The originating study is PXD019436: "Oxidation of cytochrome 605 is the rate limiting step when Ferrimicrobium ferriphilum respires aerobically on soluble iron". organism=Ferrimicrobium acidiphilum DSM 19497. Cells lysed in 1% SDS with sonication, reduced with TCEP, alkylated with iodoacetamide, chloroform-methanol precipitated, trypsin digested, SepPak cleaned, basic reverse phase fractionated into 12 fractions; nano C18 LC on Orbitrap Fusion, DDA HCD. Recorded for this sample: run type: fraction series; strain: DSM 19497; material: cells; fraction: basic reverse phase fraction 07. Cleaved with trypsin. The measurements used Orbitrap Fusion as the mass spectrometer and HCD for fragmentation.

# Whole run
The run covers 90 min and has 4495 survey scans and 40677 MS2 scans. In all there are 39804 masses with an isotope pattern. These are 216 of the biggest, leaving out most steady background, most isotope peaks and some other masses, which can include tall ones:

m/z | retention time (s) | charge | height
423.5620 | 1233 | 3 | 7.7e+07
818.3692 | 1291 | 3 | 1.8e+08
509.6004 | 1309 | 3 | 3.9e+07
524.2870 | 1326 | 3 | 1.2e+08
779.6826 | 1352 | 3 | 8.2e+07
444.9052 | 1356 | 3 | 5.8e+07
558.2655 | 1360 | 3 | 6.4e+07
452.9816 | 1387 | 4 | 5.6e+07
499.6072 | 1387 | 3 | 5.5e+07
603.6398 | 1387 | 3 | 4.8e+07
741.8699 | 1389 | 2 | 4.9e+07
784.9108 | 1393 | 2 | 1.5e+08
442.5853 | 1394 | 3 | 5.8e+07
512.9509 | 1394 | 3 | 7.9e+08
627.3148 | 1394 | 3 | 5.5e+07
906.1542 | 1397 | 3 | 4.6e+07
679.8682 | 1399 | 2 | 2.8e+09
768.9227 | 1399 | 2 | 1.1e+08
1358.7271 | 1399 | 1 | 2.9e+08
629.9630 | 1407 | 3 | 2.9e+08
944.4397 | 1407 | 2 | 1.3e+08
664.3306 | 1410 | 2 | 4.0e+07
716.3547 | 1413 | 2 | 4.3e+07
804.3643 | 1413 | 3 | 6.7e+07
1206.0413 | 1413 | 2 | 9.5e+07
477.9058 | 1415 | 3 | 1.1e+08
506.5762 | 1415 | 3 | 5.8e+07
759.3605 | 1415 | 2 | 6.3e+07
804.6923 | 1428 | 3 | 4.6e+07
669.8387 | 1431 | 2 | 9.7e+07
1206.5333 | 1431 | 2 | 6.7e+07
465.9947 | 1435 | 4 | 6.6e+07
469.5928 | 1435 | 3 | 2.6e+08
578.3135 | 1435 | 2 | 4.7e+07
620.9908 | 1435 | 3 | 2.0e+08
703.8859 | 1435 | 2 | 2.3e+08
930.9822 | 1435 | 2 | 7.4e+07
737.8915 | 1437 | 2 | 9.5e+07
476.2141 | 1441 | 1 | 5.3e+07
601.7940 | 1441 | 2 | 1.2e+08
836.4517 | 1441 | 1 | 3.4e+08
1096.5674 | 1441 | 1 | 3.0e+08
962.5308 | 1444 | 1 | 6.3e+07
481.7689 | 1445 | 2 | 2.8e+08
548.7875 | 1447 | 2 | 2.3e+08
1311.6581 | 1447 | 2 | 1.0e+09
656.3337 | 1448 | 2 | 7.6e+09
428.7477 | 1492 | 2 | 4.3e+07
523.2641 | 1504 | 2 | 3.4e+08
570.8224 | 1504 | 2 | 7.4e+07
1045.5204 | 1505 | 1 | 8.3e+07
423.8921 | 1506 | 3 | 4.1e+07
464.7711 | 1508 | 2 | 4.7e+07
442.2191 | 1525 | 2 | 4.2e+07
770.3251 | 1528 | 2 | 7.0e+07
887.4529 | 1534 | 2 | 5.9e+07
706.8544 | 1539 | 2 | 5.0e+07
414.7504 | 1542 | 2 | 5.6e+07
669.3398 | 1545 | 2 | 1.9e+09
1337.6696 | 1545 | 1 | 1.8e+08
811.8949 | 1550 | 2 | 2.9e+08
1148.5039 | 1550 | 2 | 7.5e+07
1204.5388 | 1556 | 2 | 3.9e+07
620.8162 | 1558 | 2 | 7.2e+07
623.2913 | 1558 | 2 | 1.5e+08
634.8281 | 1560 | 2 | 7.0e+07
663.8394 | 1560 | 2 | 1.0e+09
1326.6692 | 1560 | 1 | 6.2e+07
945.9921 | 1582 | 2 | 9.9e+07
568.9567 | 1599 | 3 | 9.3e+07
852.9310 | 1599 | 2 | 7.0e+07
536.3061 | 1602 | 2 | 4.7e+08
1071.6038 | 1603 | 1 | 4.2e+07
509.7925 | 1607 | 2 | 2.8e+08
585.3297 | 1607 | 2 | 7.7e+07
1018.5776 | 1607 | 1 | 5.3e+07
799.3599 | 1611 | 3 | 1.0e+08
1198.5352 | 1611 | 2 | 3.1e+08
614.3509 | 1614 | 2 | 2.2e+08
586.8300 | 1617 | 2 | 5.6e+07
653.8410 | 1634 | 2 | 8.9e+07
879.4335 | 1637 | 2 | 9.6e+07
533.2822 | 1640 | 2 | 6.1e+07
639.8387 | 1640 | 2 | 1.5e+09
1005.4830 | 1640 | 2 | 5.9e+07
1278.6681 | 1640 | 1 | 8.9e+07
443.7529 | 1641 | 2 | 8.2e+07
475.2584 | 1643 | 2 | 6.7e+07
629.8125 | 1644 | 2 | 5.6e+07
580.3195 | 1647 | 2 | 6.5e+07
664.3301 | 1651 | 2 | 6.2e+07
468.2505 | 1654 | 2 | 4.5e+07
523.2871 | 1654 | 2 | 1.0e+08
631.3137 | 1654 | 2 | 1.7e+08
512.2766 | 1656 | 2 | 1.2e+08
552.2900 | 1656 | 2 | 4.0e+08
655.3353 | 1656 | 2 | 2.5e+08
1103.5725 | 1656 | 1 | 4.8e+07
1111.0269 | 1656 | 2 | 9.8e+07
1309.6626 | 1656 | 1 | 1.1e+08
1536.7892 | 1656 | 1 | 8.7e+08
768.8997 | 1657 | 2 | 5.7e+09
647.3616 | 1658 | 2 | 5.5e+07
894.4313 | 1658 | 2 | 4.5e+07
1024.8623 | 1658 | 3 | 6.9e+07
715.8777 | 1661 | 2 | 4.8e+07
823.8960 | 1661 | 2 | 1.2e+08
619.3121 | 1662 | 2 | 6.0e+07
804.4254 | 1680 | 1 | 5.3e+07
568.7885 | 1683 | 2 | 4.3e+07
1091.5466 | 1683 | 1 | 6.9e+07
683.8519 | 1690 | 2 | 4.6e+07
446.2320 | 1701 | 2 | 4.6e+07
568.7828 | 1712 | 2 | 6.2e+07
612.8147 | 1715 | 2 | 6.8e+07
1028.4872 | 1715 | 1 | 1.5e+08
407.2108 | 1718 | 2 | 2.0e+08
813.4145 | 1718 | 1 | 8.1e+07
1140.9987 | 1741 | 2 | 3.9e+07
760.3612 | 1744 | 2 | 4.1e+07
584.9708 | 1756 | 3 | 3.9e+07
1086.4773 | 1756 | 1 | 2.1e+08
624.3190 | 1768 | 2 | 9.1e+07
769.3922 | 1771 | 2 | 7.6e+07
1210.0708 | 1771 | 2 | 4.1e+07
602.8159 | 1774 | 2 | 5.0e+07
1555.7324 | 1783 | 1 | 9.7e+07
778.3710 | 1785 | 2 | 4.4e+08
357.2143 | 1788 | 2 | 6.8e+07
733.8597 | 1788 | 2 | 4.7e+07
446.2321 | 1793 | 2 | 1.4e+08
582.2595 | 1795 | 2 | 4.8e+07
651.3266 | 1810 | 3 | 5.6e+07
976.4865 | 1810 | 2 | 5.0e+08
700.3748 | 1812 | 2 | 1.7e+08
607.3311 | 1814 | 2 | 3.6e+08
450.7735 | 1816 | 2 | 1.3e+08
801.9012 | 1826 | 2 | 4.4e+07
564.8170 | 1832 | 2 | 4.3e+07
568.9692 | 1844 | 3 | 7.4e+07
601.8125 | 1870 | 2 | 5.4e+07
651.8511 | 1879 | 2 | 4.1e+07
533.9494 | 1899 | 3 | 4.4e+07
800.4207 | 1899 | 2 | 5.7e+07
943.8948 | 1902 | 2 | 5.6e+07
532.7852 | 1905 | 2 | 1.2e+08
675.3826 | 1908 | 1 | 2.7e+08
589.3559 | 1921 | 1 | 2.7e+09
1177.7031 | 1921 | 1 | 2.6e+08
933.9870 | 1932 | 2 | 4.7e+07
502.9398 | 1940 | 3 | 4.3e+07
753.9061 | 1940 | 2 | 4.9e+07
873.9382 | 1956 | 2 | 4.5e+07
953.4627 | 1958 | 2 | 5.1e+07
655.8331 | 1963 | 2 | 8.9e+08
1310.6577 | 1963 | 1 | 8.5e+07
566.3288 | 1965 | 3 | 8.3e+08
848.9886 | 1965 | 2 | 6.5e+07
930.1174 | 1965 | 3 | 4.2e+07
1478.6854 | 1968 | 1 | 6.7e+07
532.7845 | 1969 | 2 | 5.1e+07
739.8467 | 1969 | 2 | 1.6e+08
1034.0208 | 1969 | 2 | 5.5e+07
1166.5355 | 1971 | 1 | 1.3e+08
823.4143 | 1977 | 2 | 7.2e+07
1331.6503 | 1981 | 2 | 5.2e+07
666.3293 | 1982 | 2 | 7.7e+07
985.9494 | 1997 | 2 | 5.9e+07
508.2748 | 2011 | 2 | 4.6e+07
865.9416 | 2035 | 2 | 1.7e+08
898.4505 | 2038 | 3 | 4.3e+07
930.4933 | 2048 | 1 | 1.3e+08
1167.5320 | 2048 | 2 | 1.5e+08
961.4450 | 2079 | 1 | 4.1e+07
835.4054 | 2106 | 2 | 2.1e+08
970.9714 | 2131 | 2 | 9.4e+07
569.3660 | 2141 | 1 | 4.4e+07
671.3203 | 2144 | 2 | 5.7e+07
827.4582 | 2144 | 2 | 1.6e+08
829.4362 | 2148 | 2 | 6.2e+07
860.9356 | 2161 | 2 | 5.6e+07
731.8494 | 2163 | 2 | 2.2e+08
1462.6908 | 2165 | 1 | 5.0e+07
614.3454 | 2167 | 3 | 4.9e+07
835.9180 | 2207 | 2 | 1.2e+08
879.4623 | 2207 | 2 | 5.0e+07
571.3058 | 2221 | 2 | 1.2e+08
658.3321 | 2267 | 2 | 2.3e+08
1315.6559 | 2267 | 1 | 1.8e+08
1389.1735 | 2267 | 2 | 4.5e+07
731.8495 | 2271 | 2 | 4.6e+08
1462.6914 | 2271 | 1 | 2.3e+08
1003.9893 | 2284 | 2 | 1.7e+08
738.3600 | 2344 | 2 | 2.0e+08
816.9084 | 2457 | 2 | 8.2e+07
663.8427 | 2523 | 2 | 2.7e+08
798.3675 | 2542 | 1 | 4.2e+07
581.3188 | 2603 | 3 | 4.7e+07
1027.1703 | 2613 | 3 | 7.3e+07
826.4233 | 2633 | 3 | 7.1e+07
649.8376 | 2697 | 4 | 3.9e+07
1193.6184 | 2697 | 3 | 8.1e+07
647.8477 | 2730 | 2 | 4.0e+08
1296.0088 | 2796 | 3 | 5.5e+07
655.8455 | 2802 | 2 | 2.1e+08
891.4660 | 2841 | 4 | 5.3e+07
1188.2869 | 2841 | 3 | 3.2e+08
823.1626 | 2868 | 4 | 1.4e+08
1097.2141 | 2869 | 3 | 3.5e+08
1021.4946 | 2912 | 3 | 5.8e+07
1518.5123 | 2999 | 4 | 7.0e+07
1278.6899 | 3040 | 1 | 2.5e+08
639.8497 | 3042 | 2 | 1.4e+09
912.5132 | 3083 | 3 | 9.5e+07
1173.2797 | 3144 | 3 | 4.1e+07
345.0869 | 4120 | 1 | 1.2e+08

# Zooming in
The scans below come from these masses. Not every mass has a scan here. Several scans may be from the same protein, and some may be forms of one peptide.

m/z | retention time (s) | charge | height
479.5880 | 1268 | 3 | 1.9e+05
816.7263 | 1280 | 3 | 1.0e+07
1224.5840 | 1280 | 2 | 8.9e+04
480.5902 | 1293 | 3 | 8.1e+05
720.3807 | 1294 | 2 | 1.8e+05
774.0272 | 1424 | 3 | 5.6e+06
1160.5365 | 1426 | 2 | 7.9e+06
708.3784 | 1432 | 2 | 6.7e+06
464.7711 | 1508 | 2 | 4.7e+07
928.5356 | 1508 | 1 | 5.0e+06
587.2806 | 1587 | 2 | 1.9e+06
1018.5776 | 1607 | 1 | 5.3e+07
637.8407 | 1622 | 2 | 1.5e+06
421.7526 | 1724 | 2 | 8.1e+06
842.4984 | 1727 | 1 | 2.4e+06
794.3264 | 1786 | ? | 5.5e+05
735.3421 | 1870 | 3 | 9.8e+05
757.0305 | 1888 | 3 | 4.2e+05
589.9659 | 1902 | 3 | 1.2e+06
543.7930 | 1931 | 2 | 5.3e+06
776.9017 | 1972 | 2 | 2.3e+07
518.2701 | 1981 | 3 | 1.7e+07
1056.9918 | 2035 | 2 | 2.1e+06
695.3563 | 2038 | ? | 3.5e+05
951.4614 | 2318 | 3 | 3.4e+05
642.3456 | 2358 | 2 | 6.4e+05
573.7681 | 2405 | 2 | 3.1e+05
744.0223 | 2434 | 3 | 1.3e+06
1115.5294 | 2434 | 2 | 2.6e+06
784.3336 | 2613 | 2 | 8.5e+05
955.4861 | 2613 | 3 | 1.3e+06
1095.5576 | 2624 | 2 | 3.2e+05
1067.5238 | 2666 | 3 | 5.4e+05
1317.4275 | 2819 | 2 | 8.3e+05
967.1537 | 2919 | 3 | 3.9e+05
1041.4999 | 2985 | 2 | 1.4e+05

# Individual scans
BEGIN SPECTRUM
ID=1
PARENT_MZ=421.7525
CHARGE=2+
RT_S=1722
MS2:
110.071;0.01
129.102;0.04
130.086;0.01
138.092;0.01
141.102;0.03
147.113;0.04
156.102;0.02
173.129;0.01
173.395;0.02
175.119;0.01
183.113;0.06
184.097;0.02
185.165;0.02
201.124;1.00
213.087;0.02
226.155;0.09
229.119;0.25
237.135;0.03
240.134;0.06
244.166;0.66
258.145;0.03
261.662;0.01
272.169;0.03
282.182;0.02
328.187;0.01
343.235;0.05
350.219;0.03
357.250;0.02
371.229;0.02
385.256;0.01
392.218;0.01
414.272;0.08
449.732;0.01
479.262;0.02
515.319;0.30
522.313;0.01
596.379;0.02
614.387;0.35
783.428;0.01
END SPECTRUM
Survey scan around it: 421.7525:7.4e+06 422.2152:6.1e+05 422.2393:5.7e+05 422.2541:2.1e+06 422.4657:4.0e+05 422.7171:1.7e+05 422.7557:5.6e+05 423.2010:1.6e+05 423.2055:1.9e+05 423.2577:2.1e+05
Best candidate: DLVTGLPK
ID confidence: very strong, 99%
Next best: none in contention
From: Cell shape-determining protein MreB (mreB1, A0A0D8FY42)
Peak labels: 201.124 a2, 244.166 y2, 614.387 y6, 515.319 y5, 229.119 b2, 226.155 y2-H2O, 414.272 y4, 240.134 internal-VTG-H2O, 129.102 y1-H2O, 147.113 y1, 258.145 internal-VTG, 357.250 y3, 596.379 y6-H2O, 371.229 internal-LVTG, 328.187 b3, 130.086 y1-NH3

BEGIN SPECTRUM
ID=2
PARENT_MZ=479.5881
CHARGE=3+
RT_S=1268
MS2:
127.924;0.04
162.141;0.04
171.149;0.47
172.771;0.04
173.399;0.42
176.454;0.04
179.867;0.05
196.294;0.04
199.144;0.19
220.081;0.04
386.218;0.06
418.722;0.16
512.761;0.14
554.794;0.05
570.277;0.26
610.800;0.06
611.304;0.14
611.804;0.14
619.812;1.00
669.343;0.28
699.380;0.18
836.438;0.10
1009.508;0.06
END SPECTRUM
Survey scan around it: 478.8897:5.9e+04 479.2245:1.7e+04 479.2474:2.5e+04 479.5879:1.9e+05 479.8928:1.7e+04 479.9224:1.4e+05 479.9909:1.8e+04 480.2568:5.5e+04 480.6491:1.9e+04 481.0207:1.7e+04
Best candidate: VVVDSTHEALRPN
ID confidence: very strong, 99%
Next best: none in contention
From: Mandelamide hydrolase (mdlY, A0A0D8FUW6)
Peak labels: 619.812 y11++, 171.149 a2, 669.343 y12++, 570.277 y10++, 199.144 b2, 699.380 y6, 418.722 y7++, 611.804 y11-NH3++ 13C, 611.304 y11-NH3++, 512.761 y9++, 836.438 y7, 610.800 y11-H2O++, 386.218 y3

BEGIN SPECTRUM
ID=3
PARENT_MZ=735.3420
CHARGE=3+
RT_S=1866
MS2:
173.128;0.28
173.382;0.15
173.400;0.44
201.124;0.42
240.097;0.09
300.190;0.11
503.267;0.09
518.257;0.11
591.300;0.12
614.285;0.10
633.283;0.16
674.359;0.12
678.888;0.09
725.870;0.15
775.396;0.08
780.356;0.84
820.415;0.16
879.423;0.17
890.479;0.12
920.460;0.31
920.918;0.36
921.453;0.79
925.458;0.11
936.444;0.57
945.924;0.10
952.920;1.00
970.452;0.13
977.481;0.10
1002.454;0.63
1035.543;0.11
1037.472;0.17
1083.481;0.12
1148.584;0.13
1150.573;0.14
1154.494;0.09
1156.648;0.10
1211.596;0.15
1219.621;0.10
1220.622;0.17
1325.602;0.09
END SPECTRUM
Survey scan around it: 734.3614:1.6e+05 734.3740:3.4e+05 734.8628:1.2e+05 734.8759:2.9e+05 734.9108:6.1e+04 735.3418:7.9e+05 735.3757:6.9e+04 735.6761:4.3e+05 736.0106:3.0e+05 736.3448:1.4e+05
Best candidate: TVVPGHGEIC(cam)AM(ox)GVFDDVER
ID confidence: very strong, 99%
Next best: none in contention
From: Hydroxyacylglutathione hydrolase (gloB3, A0A0D8FSA8)
Peak labels: 952.920 y17++, 780.356 y6, 1002.454 y18++, 936.444 y8, 201.124 b2, 920.918 y17-CH4SO++, 173.128 a2, 879.423 y7, 633.283 y5, 970.452 y18-CH4SO++, 1083.481 y9, 890.479 b9, 300.190 b3, 518.257 y4, 1325.602 b13

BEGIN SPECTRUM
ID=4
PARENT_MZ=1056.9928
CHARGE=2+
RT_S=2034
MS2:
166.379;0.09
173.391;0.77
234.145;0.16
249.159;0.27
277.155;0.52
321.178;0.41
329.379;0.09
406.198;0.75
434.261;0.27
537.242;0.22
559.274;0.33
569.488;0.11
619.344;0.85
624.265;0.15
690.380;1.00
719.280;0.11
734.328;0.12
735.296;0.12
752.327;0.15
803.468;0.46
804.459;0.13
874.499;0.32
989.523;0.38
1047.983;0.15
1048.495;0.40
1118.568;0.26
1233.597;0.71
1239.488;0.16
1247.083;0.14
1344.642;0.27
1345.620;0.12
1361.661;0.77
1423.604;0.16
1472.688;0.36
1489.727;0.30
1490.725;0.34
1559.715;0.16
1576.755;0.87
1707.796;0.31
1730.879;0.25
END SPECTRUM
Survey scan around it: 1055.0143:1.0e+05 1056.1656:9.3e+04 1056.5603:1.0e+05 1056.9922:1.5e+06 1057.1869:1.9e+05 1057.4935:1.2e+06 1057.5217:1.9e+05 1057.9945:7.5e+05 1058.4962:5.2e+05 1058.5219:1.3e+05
Best candidate: YLEMSQQDEN(deam)ALAGQLSSK
ID confidence: very strong, 99%
Next best: none in contention
From: Trigger factor (tig, A0A0D8FY46)
Peak labels: 690.380 y7, 1576.755 y15, 619.344 y6, 1361.661 y13, 406.198 b3, 1233.597 y12, 277.155 b2, 803.468 y8, 321.178 y3, 1048.495 parent-NH3++, 989.523 y10, 1472.688 y14-NH3, 1490.725 y14 13C, 874.499 y9, 1707.796 y16, 1489.727 y14, 249.159 a2, 434.261 y4, 1344.642 y13-NH3, 1118.568 y11, 537.242 b4, 234.145 y2, 1559.715 y15-NH3, 1239.488 b10, 1423.604 b12, 1047.983 parent-H2O++, 752.327 b6, 624.265 b5, 735.296 b6-NH3, 734.328 b6-H2O

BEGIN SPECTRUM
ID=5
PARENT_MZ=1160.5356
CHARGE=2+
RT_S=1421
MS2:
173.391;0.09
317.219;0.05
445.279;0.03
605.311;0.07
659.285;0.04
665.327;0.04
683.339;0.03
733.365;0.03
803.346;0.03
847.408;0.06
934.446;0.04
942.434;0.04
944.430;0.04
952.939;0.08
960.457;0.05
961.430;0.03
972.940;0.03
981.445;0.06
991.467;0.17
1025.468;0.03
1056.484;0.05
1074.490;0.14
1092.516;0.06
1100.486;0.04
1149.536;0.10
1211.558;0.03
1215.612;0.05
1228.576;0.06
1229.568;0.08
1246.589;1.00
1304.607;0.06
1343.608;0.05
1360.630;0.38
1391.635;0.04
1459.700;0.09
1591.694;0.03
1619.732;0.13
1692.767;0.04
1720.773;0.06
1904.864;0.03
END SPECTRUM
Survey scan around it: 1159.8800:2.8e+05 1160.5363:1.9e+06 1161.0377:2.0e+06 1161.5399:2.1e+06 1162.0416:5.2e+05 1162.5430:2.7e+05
Best candidate: LSASGPSTC(cam)VNPGTGSNQC(cam)GAGIK
ID confidence: very strong, 99%
Next best: none in contention
From: Bacterial extracellular solute-binding protein (FEAC_15970, A0A0D8FTR0)
Peak labels: 1246.589 y13, 1360.630 y14, 991.467 y10, 1074.490 b11, 1619.732 y16, 1149.536 y12, 1459.700 y15, 952.939 y19++, 1229.568 y13-NH3, 605.311 y6, 1092.516 y11, 981.445 y20++, 1720.773 y17, 1228.576 b13, 847.408 y8, 317.219 y3, 1056.484 b11-H2O, 1343.608 y14-NH3, 960.457 b10, 942.434 b10-H2O, 659.285 internal-PSTC(cam)VN, 944.430 y19-NH3++, 934.446 y9, 445.279 y5, 683.339 b8-H2O, 733.365 y7, 972.940 y20-NH3++, 1904.864 y19

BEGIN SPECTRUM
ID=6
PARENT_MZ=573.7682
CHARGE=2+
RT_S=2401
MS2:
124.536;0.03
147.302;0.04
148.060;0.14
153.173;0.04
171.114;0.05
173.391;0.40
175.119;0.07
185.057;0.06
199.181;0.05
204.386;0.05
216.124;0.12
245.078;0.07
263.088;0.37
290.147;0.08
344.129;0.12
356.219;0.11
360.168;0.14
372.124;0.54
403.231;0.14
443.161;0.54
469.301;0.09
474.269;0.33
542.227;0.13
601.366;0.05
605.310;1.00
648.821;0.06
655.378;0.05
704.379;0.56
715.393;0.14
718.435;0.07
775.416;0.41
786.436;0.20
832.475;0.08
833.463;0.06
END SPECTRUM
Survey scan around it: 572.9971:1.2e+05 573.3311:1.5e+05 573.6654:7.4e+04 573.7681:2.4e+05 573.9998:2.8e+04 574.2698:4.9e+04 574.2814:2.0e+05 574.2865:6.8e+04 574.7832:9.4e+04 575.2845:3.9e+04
Best candidate: C(pyrocam)EVAVMALDR
ID confidence: moderate, 70%
Next best: other [very weak, 30%]
From: Coproheme decarboxylase (FEAC_07300, A0A0D8FWF2), if the peptide is right
Peak labels: 605.310 y5, 704.379 y6, 443.161 b4, 372.124 b3, 775.416 y7, 474.269 y4, 403.231 y3, 542.227 b5, 344.129 a3, 290.147 y2, 175.119 y1, 171.114 internal-VA

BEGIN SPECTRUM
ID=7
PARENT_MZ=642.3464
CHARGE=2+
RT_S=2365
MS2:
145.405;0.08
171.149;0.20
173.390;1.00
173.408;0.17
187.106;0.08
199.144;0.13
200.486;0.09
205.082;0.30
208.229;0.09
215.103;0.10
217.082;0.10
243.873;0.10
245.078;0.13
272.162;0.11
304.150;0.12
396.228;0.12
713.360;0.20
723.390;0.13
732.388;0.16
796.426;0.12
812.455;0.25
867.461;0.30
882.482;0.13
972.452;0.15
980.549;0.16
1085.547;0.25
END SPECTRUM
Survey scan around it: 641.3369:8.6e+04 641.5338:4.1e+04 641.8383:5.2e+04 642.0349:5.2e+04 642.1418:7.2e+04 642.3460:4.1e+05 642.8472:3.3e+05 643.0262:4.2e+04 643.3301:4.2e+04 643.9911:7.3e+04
Best candidate: SAIAEPINAIVDA
ID confidence: very strong, 99%
Next best: none in contention
From: Cell shape-determining protein MreB (mreB1, A0A0D8FY42)
Peak labels: 867.461 b9, 205.082 y2, 812.455 y8, 980.549 b10, 796.426 b8, 304.150 y3, 396.228 internal-PINA, 272.162 b3

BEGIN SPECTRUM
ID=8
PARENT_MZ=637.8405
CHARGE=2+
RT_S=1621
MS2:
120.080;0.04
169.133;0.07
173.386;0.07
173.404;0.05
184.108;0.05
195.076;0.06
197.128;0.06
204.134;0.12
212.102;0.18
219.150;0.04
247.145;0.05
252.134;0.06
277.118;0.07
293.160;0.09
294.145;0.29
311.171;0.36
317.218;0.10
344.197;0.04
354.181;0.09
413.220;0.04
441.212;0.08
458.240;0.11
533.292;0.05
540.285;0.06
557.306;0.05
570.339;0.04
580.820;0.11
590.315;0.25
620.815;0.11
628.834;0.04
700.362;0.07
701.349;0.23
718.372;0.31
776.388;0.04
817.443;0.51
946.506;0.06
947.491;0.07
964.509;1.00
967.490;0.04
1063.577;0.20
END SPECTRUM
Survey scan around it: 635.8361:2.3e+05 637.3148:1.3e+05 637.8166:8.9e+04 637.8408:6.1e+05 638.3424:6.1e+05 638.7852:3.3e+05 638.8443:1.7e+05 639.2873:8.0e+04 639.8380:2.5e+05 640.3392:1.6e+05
Best candidate: NPVFVQGSEIGK
ID confidence: very strong, 99%
Next best: none in contention
From: Magnesium transporter MgtE (FEAC_05550, A0A0D8FXD7)
Peak labels: 964.509 y9, 817.443 y8, 311.171 b3, 718.372 y7, 294.145 b3-NH3, 590.315 y6, 701.349 y7-NH3, 1063.577 y10, 212.102 b2, 204.134 y2, 580.820 y11++, 458.240 b4, 317.218 y3, 293.160 b3-H2O, 441.212 b4-NH3, 947.491 y9-NH3, 169.133 internal-PV-CO, 700.362 y7-H2O, 540.285 b5-NH3, 946.506 y9-H2O, 197.128 internal-PV, 195.076 b2-NH3, 247.145 internal-VF, 533.292 y5, 557.306 b5, 184.108 a2, 344.197 internal-PVF, 628.834 parent-H2O++, 120.080 F immonium, 219.150 internal-VF-CO

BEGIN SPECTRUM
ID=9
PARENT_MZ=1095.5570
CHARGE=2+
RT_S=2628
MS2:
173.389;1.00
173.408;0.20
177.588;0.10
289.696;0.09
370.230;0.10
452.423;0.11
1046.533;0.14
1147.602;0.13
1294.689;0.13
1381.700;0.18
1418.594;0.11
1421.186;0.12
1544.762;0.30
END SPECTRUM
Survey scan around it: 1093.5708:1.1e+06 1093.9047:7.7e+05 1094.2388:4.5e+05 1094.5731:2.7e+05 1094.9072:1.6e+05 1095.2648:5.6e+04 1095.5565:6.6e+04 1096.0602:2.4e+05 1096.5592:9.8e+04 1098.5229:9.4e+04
Best candidate: LAGYQIYSFTSATAELDALR
ID confidence: strong, 90%
Next best: none in contention
From: Bacterial extracellular solute-binding protein (FEAC_15970, A0A0D8FTR0)
Peak labels: 1544.762 y14, 1381.700 y13, 1046.533 y10, 1147.602 y11, 1294.689 y12

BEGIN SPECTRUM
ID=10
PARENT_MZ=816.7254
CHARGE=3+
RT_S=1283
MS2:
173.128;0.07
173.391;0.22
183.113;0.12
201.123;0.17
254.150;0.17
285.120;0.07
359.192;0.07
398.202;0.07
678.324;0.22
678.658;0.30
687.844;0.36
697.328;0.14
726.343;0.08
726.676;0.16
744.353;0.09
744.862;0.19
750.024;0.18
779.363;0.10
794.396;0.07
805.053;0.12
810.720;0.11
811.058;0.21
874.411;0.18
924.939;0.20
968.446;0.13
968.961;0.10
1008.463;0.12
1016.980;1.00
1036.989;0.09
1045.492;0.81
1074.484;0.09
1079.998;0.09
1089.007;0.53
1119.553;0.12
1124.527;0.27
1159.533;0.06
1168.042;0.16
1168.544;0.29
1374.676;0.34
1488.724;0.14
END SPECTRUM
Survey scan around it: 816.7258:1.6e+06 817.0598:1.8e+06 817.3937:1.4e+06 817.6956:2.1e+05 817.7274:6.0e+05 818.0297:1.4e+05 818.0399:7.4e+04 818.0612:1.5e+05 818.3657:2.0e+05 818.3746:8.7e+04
Against scan 5, this peptide measures about 128.10 Da heavier. Recurring here: that scan's b11. Moved by the same mass, divided by the ion's charge: scan 5's y10 to 1119.553 (y11 here), y13 to 1374.676 (y14 here), y14 to 1488.724 (y15 here), y19++ to 1016.980 (y20++ here), y20++ to 1045.492 (y21++ here).
Best candidate: LSASGPSTC(cam)VNPGTGSNQC(cam)GAGIKK
ID confidence: very strong, 99%
Next best: none in contention
From: Bacterial extracellular solute-binding protein (FEAC_15970, A0A0D8FTR0)
Peak labels: 1016.980 y20++, 1045.492 y21++, 1089.007 y22++, 687.844 y14++, 1374.676 y14, 1168.544 y24++ 13C, 1124.527 y23++, 811.058 parent-NH3+++, 924.939 y18++, 744.862 y15++, 874.411 y17++, 201.123 b2, 254.150 b3-H2O, 1168.042 y24++, 726.676 y22+++ 13C, 1488.724 y15, 968.446 y19++, 1119.553 y11, 1008.463 y20-NH3++, 183.113 b2-H2O, 810.720 parent-H2O+++, 1036.989 y21-NH3++, 1074.484 b11, 1079.998 y22-H2O++, 726.343 y22+++, 359.192 b4, 794.396 y16++, 173.128 a2, 398.202 b5-H2O, 1159.533 y24-NH3++

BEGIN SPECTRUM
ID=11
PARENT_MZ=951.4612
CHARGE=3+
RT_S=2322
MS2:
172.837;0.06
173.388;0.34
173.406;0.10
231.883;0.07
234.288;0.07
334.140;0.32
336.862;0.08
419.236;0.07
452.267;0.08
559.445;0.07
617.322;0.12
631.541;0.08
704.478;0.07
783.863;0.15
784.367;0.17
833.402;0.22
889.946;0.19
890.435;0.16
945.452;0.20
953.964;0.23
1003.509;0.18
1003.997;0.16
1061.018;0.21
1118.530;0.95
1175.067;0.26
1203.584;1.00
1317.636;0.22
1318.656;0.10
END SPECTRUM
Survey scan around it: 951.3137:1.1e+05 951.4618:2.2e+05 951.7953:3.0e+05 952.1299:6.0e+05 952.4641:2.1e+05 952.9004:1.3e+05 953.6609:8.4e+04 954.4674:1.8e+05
Best candidate: FADLGIDDVQIVDDDLNHGQ(deam)VTPQAR
ID confidence: very weak, 30%
Next best: FADLGIDDVQIVDDDLNHGQVTPQ(deam)AR [very weak, 30%]; FADLGIDDVQIVDDDLN(deam)HGQVTPQAR [very weak, 25%]; other [very weak, 15%]
Positional isomers that this scan does not fully resolve.
From: Chromosome partition protein Smc (smc4, A0A0D8FQF5)
Peak labels, taking the likeliest candidate: 1203.584 y22++, 1118.530 y20++, 334.140 b3, 1175.067 y21++, 953.964 y17++, 833.402 y15++, 1317.636 y24++, 1061.018 y19++, 945.452 parent-H2O+++, 889.946 y16++, 1003.509 y18++, 784.367 y14++ 13C, 783.863 y14++, 617.322 b6, 1318.656 y12-H2O

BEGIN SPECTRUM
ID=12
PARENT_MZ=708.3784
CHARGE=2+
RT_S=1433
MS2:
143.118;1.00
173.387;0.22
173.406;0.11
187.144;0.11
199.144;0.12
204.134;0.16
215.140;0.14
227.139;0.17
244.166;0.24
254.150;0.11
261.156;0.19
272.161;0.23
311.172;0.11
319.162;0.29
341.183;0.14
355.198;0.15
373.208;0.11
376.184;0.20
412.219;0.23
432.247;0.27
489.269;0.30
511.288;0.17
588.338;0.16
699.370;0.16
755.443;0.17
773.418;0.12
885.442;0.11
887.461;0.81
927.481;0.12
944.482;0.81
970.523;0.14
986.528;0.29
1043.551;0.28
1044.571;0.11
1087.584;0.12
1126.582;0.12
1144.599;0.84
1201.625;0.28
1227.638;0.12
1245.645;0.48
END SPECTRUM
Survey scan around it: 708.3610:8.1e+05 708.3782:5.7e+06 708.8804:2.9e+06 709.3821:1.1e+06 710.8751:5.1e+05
Best candidate: LTASGAIESRPGGIS
ID confidence: weak, 60%
Next best: other [weak, 40%]
From: Trigger factor (tig, A0A0D8FY46), if the peptide is right
Peak labels: 986.528 b10, 1201.625 y13, 1043.551 y11, 412.219 b5-H2O, 699.370 parent-H2O++, 355.198 b4-H2O, 215.140 b2, 187.144 a2, 373.208 b4

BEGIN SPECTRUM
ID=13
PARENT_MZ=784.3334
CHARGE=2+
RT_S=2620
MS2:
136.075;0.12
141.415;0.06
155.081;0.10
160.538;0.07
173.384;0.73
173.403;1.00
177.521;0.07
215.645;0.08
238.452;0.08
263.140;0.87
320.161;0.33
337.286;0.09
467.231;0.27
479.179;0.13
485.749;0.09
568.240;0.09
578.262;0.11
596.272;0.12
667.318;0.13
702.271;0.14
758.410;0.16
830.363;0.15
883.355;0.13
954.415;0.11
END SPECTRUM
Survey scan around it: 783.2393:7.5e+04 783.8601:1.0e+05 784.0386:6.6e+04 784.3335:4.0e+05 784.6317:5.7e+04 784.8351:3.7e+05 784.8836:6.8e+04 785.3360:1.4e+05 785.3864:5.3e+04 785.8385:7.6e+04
Best candidate: YDEASATYAEFGPF
ID confidence: very strong, 99%
Next best: none in contention
From: Coproheme decarboxylase (FEAC_07300, A0A0D8FWF2)
Peak labels: 263.140 y2, 320.161 y3, 467.231 y4, 883.355 b8-H2O, 667.318 y6, 479.179 b4, 136.075 Y immonium, 596.272 y5, 578.262 y5-H2O, 155.081 internal-GP

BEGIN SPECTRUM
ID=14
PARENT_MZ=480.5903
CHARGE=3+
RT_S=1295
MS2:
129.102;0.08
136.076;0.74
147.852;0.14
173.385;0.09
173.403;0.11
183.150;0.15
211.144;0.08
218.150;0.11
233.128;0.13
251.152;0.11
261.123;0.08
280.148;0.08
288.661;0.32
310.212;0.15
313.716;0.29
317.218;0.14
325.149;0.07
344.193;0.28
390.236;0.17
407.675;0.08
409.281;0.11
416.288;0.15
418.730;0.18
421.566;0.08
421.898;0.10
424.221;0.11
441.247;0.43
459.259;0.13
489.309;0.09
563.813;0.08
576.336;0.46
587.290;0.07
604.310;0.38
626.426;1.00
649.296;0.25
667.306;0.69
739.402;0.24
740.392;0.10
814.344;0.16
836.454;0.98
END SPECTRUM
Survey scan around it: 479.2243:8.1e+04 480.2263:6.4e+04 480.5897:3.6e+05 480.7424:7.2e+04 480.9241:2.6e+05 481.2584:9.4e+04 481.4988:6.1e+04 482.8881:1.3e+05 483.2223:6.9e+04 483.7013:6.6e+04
Best candidate: LHEETGM(ox)PIVVAK
ID confidence: very strong, 99%
Next best: none in contention
From: Cell shape-determining protein MreB (mreB1, A0A0D8FY42)
Peak labels: 626.426 y6, 667.306 b6, 313.716 y6++, 649.296 b6-H2O, 814.344 b7, 416.288 y4, 310.212 internal-PIV, 317.218 y3, 459.259 parent-CH4SO+++, 218.150 y2, 251.152 b2, 409.281 internal-PIVV, 129.102 y1-H2O, 407.675 b7++, 325.149 b6-H2O++

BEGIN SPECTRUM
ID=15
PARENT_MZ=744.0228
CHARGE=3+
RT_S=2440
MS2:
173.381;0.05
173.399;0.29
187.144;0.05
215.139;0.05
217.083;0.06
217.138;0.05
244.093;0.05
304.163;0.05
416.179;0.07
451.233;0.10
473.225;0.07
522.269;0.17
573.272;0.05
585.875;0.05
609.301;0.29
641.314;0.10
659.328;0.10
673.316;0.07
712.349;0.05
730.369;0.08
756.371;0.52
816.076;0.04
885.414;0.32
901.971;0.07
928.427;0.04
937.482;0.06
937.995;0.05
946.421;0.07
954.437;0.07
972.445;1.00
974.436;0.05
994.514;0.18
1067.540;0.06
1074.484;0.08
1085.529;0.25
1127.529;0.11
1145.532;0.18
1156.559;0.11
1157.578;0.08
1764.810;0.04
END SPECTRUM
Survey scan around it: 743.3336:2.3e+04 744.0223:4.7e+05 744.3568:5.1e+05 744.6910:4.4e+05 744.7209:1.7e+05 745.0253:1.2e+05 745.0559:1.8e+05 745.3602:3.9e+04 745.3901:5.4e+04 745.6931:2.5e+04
Best candidate: LTEESVATDQALSEFSAFER
ID confidence: very strong, 99%
Next best: none in contention
From: Magnesium transporter MgtE (FEAC_05550, A0A0D8FXD7)
Peak labels: 972.445 y8, 756.371 y6, 885.414 y7, 609.301 y5, 1085.529 y9, 1145.532 b11, 522.269 y4, 1127.529 b11-H2O, 1156.559 y10, 659.328 b6, 641.314 b6-H2O, 451.233 y3, 730.369 b7, 473.225 b4, 416.179 internal-ATDQ, 954.437 y8-H2O, 217.083 internal-ES, 712.349 b7-H2O, 187.144 a2, 215.139 b2, 244.093 internal-DQ, 304.163 y2, 928.427 b9-H2O

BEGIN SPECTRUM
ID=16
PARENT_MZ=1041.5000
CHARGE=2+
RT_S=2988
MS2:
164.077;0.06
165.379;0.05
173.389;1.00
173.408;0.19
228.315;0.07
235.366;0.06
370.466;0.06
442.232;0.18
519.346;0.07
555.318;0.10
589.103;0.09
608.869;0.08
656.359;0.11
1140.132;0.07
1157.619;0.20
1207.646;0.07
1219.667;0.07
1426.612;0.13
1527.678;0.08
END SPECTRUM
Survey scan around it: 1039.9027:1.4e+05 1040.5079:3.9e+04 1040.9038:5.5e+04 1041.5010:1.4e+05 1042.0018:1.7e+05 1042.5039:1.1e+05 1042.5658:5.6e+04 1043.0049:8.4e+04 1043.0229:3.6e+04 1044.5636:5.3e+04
Best candidate: AIDAAITPLEAAYDSDLGEF
ID confidence: weak, 60%
Next best: other [weak, 40%]
From: Hydroxyacylglutathione hydrolase (gloB3, A0A0D8FSA8), if the peptide is right
Peak labels: 442.232 b5, 1426.612 y13, 656.359 b7, 555.318 b6, 1527.678 y14

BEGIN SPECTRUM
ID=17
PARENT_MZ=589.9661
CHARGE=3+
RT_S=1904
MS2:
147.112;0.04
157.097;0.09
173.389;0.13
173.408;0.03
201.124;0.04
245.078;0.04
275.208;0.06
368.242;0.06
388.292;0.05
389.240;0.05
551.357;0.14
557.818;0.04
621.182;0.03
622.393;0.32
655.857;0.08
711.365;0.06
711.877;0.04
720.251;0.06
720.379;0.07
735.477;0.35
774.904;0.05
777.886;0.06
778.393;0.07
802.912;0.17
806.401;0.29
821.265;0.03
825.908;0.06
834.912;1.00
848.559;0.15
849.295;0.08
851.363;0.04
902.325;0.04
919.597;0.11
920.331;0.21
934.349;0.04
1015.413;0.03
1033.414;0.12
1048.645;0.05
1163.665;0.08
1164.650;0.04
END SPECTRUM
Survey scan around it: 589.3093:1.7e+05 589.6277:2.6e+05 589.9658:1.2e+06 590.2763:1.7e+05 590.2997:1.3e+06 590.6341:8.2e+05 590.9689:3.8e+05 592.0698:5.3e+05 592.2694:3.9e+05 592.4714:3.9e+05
Best candidate: VGGDEM(ox)DEAIIAYIKK
ID confidence: very strong, 99%
Next best: none in contention
From: Cell shape-determining protein MreB (mreB1, A0A0D8FY42)
Peak labels: 834.912 y15++, 735.477 y6, 622.393 y5, 806.401 y14++, 920.331 b9, 802.912 y15-CH4SO++, 848.559 y7, 551.357 y4, 1033.414 b10, 919.597 y8, 157.097 b2, 655.857 y11++, 849.295 b8, 1163.665 y10, 778.393 y13++ 13C, 720.379 y12++, 720.251 b7, 275.208 y2, 825.908 y15-H2O++, 711.365 y12-H2O++, 368.242 y6++, 777.886 y13++, 1048.645 y9, 388.292 y3, 902.325 b9-H2O, 245.078 internal-DE, 147.112 y1, 1015.413 b10-H2O

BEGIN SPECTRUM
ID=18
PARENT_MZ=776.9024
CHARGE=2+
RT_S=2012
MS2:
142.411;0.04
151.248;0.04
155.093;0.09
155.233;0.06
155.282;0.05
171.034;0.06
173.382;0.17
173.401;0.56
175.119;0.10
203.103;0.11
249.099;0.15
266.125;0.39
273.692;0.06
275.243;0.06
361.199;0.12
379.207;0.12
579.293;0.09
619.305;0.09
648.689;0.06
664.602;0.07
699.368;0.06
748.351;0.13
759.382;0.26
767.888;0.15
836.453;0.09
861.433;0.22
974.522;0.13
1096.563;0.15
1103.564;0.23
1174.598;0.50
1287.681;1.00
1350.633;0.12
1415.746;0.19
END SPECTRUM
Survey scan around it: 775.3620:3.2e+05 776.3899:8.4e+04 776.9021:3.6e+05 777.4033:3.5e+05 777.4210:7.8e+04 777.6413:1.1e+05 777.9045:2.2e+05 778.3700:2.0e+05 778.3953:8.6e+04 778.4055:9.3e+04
Best candidate: HQLAEILEISEDR
ID confidence: very strong, 99%
Next best: none in contention
From: Acyl carrier protein (acpP1, A0A0D8FWQ1)
Peak labels: 1287.681 y11, 1174.598 y10, 266.125 b2, 1103.564 y9, 861.433 y7, 1415.746 y12, 767.888 parent-H2O++, 249.099 b2-NH3, 748.351 y6, 974.522 y8, 361.199 b3-H2O, 379.207 b3, 175.119 y1, 579.293 b5, 619.305 y5, 699.368 y12-H2O++

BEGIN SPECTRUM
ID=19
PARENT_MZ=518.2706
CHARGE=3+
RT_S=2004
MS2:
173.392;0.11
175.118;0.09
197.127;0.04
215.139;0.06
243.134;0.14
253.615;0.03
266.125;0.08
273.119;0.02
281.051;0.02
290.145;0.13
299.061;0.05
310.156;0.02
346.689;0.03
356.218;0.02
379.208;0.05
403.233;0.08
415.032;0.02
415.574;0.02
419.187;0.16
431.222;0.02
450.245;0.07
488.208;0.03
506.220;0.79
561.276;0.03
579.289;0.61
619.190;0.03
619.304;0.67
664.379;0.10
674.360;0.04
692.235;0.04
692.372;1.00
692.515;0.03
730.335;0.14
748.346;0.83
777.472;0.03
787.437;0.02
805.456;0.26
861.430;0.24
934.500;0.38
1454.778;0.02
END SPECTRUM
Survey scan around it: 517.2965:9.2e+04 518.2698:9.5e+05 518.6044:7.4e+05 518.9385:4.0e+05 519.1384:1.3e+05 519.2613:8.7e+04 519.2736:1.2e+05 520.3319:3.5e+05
The same neutral mass as scan 18, at another charge and at about the same time. The peaks in common include scan 18's b2, b3, b5, y1, y5, y6 and y7.
Best candidate: HQLAEILEISEDR
ID confidence: very strong, 99%
Next best: none in contention
From: Acyl carrier protein (acpP1, A0A0D8FWQ1)
Peak labels: 692.372 b6, 748.346 y6, 506.220 y4, 619.304 y5, 579.289 b5, 934.500 b8, 805.456 b7, 861.430 y7, 419.187 y3, 730.335 y6-H2O, 243.134 internal-EI, 290.145 y2, 664.379 a6, 175.118 y1, 266.125 b2, 403.233 b7++, 450.245 b4, 215.139 internal-EI-CO, 379.208 b3, 674.360 b6-H2O, 346.689 b6++, 561.276 b5-H2O, 253.615 y4++, 488.208 y4-H2O, 431.222 y7++, 273.119 y2-NH3, 310.156 y5++, 356.218 internal-EIL

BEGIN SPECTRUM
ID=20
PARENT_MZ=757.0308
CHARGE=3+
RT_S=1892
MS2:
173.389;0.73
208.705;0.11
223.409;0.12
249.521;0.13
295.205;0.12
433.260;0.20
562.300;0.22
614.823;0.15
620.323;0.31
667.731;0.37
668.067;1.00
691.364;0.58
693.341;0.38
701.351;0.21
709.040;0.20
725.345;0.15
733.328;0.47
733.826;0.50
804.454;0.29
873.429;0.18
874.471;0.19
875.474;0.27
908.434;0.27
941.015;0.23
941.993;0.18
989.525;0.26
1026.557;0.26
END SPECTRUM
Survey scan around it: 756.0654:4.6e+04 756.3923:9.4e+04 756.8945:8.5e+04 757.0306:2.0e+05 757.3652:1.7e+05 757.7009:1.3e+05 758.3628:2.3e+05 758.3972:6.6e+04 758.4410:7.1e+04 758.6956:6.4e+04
Compared with scan 4, this peptide measures about 156.10 Da heavier. Shared peaks include that scan's y10. Moved by the same mass: scan 4's b2 to 433.260 (b3 here), b3 to 562.300 (b4 here), b4 to 693.341 (b5 here), b6 to 908.434 (b7 here).
Best candidate: RYLEMSQQDENALAGQ(deam)LSSK
ID confidence: strong, 85%
Next best: other [very weak, 15%]
From: Trigger factor (tig, A0A0D8FY46)
Peak labels: 691.364 y7, 733.826 b12++ 13C, 733.328 b12++, 693.341 b5, 620.323 y6, 804.454 y8, 875.474 y9, 908.434 b7, 989.525 y10, 562.300 b4, 433.260 b3

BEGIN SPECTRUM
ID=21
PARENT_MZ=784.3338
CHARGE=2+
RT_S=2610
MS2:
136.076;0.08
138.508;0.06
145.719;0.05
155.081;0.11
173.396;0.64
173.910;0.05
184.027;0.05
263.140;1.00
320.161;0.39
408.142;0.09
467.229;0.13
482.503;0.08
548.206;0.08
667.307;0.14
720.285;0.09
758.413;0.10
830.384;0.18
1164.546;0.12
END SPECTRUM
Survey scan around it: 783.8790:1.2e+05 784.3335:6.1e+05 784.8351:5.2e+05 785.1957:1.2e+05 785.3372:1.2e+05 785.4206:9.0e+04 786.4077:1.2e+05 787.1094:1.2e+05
Same precursor as scan 13 and at about the same time. The peaks in common include that scan's y2, y3, y4 and y6.
Best candidate: YDEASATYAEFGPF
ID confidence: strong, 90%
Next best: none in contention
From: Coproheme decarboxylase (FEAC_07300, A0A0D8FWF2)
Peak labels: 263.140 y2, 320.161 y3, 830.384 y7, 667.307 y6, 467.229 y4, 155.081 internal-GP, 720.285 b7-H2O, 408.142 b3, 136.076 Y immonium, 548.206 b5-H2O

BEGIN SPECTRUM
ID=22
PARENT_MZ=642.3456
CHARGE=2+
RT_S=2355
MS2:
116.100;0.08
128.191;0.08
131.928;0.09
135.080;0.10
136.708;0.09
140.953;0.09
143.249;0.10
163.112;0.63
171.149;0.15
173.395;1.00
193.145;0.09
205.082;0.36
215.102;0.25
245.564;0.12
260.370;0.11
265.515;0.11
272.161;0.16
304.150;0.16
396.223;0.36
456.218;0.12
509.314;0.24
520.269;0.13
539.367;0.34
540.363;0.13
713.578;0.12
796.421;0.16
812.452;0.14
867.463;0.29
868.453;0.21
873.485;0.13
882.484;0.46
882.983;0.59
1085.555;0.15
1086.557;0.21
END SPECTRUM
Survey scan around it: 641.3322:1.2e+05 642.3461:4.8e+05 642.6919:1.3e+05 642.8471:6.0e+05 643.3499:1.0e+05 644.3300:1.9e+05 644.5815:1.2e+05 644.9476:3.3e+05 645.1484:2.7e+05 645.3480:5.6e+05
Same precursor as scan 7 and at about the same time. Recurring here: scan 7's b3, b8, b9, y2, y3 and y8.
Best candidate: SAIAEPINAIVDA
ID confidence: very strong, 99%
Next best: none in contention
From: Cell shape-determining protein MreB (mreB1, A0A0D8FY42)
Peak labels: 205.082 y2, 867.463 b9, 304.150 y3, 272.161 b3, 796.421 b8, 812.452 y8

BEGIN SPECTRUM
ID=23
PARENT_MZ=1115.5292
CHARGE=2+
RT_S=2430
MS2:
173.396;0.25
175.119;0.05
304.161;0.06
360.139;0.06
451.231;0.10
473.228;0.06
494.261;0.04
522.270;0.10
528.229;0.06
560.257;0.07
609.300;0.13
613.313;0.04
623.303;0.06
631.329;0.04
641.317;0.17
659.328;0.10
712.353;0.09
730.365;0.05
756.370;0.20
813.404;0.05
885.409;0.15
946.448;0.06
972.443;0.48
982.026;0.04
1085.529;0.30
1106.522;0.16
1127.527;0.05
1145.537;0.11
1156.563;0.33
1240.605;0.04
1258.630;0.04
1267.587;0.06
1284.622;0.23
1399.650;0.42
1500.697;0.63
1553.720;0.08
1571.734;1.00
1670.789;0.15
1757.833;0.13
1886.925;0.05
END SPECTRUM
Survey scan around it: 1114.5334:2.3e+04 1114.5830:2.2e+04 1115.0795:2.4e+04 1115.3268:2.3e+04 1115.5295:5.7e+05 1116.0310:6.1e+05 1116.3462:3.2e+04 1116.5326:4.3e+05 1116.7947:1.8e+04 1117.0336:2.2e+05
Same neutral mass as scan 15, at another charge and at about the same time. Shared peaks include that scan's y3, y4, y5, y6, y7, y8, y9 and y10.
Best candidate: LTEESVATDQALSEFSAFER
ID confidence: very strong, 99%
Next best: none in contention
From: Magnesium transporter MgtE (FEAC_05550, A0A0D8FXD7)
Peak labels: 1571.734 y14, 1500.697 y13, 972.443 y8, 1399.650 y12, 1156.563 y10, 1085.529 y9, 1284.622 y11, 756.370 y6, 641.317 b6-H2O, 1106.522 parent-H2O++, 1670.789 y15, 885.409 y7, 609.300 y5, 1757.833 y16, 1145.537 b11, 659.328 b6, 451.231 y3, 522.270 y4, 712.353 b7-H2O, 1553.720 y14-H2O, 560.257 b5, 473.228 b4, 946.448 b9, 360.139 internal-TEE, 304.161 y2, 1267.587 y11-NH3, 1127.527 b11-H2O, 730.365 b7, 175.119 y1, 813.404 b8-H2O, 631.329 a6, 1258.630 b12, 1240.605 b12-H2O

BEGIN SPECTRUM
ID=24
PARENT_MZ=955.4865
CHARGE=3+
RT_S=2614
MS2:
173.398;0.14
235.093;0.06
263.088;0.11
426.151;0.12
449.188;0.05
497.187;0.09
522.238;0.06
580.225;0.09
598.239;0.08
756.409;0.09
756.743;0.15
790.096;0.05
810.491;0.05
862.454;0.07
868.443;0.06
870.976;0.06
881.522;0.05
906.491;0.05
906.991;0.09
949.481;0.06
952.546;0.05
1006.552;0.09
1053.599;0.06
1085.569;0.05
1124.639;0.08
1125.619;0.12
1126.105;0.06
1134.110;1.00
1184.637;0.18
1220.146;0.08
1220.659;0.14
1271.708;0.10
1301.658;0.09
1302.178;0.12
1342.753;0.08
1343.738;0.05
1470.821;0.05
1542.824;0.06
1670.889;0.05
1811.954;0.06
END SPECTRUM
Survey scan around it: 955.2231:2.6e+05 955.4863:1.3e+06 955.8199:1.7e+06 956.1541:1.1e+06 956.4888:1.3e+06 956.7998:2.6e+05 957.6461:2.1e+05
Best candidate: MMYATPSASLAAQAQAFATAAHAAGITIK
ID confidence: very strong, 99%
Next best: none in contention
From: Bacterial extracellular solute-binding protein (FEAC_15970, A0A0D8FTR0)
Peak labels: 1134.110 y24++, 1184.637 y25++, 1125.619 y24-NH3++, 426.151 b3, 263.088 b2, 1271.708 y13, 906.991 y19++ 13C, 580.225 b5-H2O, 497.187 b4, 1006.552 y21++, 1342.753 y14, 1220.146 y26++, 598.239 b5, 1124.639 y12, 862.454 y18-NH3++, 235.093 a2, 1053.599 y11, 1811.954 y19, 870.976 y18++, 949.481 parent-H2O+++, 881.522 y9, 952.546 y10, 810.491 y8, 1470.821 y15, 906.491 y19++, 1085.569 y23++

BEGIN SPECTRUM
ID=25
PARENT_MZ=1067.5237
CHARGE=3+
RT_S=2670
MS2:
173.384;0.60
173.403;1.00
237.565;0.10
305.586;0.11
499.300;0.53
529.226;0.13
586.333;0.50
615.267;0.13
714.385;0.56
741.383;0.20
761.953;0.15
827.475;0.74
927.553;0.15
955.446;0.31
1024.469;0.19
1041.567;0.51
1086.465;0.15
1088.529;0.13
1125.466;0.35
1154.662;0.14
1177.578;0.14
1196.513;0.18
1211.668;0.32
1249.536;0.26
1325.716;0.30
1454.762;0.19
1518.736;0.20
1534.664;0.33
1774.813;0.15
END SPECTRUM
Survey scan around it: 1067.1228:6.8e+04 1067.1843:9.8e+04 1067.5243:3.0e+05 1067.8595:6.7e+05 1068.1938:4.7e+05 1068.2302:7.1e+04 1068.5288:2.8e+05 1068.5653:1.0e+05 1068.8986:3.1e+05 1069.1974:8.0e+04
Best candidate: EAVEDAVQ(deam)ENYEGVIVENGLDVIQSPNLR
ID confidence: weak, 45%
Next best: EAVEDAVQEN(deam)YEGVIVENGLDVIQSPNLR [weak, 40%]; other [very weak, 15%]
Positional isomers that this scan does not fully resolve.
From: Trigger factor (tig, A0A0D8FY46)
Peak labels, taking the likeliest candidate: 827.475 y7, 714.385 y6, 499.300 y4, 1041.567 y9, 586.333 y5, 1534.664 b14, 1211.668 y11, 1325.716 y12, 1249.536 b11, 1454.762 y13, 1086.465 b10, 1154.662 y10, 615.267 b6

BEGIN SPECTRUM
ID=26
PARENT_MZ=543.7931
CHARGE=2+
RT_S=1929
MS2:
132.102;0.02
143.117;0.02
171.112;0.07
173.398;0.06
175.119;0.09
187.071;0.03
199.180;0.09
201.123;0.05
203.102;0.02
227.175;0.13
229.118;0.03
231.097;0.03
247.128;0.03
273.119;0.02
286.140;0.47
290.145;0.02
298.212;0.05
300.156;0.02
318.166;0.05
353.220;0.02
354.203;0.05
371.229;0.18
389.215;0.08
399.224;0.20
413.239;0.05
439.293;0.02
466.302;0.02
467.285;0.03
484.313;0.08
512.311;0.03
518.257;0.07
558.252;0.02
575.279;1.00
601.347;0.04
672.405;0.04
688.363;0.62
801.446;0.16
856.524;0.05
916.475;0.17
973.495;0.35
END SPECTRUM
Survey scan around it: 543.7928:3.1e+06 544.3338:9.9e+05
Best candidate: LGDLLGEVDR
ID confidence: very strong, 99%
Next best: none in contention
From: assimilatory sulfite reductase (ferredoxin) (cysI, A0A0D8FR12)
Peak labels: 575.279 y5, 688.363 y6, 286.140 b3, 973.495 y9, 399.224 b4, 371.229 a4, 916.475 y8, 801.446 y7, 227.175 internal-LL, 175.119 y1, 199.180 internal-LL-CO, 389.215 y3, 484.313 a5, 171.112 b2, 518.257 y4, 413.239 internal-LLGE, 201.123 internal-DL-CO, 229.118 internal-DL, 187.071 internal-GE, 512.311 b5, 143.117 a2, 300.156 internal-LGE, 273.119 y2-NH3, 290.145 y2, 558.252 y5-NH3

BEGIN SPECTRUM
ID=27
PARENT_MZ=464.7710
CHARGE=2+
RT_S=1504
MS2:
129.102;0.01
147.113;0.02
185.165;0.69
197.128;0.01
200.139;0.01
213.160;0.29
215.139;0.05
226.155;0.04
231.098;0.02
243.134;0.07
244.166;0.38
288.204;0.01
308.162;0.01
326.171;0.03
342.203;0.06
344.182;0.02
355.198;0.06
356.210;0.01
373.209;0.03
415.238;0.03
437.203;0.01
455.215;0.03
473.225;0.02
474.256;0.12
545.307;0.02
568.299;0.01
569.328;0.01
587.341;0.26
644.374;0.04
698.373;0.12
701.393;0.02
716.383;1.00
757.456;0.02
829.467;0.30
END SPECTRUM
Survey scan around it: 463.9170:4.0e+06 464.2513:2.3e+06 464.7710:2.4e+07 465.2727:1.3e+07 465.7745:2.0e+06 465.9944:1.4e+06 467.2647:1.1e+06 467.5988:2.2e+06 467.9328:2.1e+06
Best candidate: VLELTEPK
ID confidence: very strong, 99%
Next best: none in contention
From: Trigger factor (tig, A0A0D8FY46)
Peak labels: 716.383 y6, 185.165 a2, 244.166 y2, 829.467 y7, 213.160 b2, 587.341 y5, 698.373 y6-H2O, 474.256 y4, 243.134 internal-LE, 342.203 b3, 355.198 y3-H2O, 215.139 internal-LT, 226.155 y2-H2O, 326.171 internal-ELT-H2O, 415.238 y7++, 373.209 y3, 473.225 internal-ELTE, 344.182 internal-ELT, 231.098 internal-TE, 147.113 y1, 197.128 internal-LT-H2O, 129.102 y1-H2O, 569.328 y5-H2O

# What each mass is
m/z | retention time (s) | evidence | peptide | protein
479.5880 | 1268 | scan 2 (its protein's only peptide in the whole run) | VVVDSTHEALRPN | mdlY (rests on one peptide)
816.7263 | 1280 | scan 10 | LSASGPSTC(cam)VNPGTGSNQC(cam)GAGIKK | Bacterial extracellular solute-binding protein (A0A0D8FTR0)
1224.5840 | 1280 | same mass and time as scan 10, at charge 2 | LSASGPSTC(cam)VNPGTGSNQC(cam)GAGIKK | Bacterial extracellular solute-binding protein (A0A0D8FTR0)
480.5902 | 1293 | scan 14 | LHEETGM(ox)PIVVAK | mreB1
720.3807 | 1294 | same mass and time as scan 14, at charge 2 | LHEETGM(ox)PIVVAK | mreB1
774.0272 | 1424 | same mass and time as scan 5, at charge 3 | LSASGPSTC(cam)VNPGTGSNQC(cam)GAGIK | Bacterial extracellular solute-binding protein (A0A0D8FTR0)
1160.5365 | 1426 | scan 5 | LSASGPSTC(cam)VNPGTGSNQC(cam)GAGIK | Bacterial extracellular solute-binding protein (A0A0D8FTR0)
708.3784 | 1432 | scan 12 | LTASGAIESRPGGIS (uncertain) | tig, if the peptide is right
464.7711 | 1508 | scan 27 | VLELTEPK | tig
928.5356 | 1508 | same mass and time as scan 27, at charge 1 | VLELTEPK | tig
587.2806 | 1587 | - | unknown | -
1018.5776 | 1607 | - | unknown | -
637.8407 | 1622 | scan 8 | NPVFVQGSEIGK | Magnesium transporter MgtE (A0A0D8FXD7)
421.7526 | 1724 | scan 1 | DLVTGLPK | mreB1
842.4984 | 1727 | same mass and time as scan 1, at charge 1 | DLVTGLPK | mreB1
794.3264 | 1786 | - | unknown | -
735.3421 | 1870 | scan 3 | TVVPGHGEIC(cam)AM(ox)GVFDDVER | gloB3
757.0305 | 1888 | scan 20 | RYLEMSQQDENALAGQ(deam)LSSK | tig
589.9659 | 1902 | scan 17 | VGGDEM(ox)DEAIIAYIKK | mreB1
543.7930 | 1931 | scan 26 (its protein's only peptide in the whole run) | LGDLLGEVDR | cysI (rests on one peptide)
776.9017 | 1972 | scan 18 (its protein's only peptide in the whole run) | HQLAEILEISEDR | acpP1 (rests on one peptide)
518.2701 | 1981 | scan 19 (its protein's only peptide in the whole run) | HQLAEILEISEDR | acpP1 (rests on one peptide)
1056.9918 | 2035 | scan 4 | YLEMSQQDEN(deam)ALAGQLSSK | tig
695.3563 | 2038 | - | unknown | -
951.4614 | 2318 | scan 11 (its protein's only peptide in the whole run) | FADLGIDDVQIVDDDLNHGQ(deam)VTPQAR (site uncertain) | smc4 (rests on one peptide)
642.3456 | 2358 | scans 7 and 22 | SAIAEPINAIVDA | mreB1
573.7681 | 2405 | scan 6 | C(pyrocam)EVAVMALDR (uncertain) | Coproheme decarboxylase (A0A0D8FWF2), if the peptide is right
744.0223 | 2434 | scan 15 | LTEESVATDQALSEFSAFER | Magnesium transporter MgtE (A0A0D8FXD7)
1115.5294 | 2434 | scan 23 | LTEESVATDQALSEFSAFER | Magnesium transporter MgtE (A0A0D8FXD7)
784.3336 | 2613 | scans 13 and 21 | YDEASATYAEFGPF | Coproheme decarboxylase (A0A0D8FWF2)
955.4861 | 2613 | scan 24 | MMYATPSASLAAQAQAFATAAHAAGITIK | Bacterial extracellular solute-binding protein (A0A0D8FTR0)
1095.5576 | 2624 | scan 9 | LAGYQIYSFTSATAELDALR | Bacterial extracellular solute-binding protein (A0A0D8FTR0)
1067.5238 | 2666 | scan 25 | EAVEDAVQ(deam)ENYEGVIVENGLDVIQSPNLR (site uncertain) | tig
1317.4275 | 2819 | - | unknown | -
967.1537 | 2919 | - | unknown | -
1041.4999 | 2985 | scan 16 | AIDAAITPLEAAYDSDLGEF (uncertain) | gloB3, if the peptide is right

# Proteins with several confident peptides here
- Scans 1, 7, 14, 17 and 22: 4 peptides of Cell shape-determining protein MreB (mreB1, A0A0D8FY42). These scans cover residues 184-199, 235-242, 253-265 and 302-314 of its 343 residues.
- Scans 4, 20, 25 and 27: 4 peptides of Trigger factor (tig, A0A0D8FY46). These scans cover residues 67-95, 294-301 and 332-351 of its 460 residues. Scan 12 may belong here too.
- Scans 5, 9, 10 and 24: 4 peptides of Bacterial extracellular solute-binding protein (FEAC_15970, A0A0D8FTR0). These scans cover residues 309-328, 448-472 and 480-508 of its 637 residues.
- Scans 8, 15 and 23: 2 peptides of Magnesium transporter MgtE (FEAC_05550, A0A0D8FXD7). These scans cover residues 13-24 and 62-81 of its 415 residues.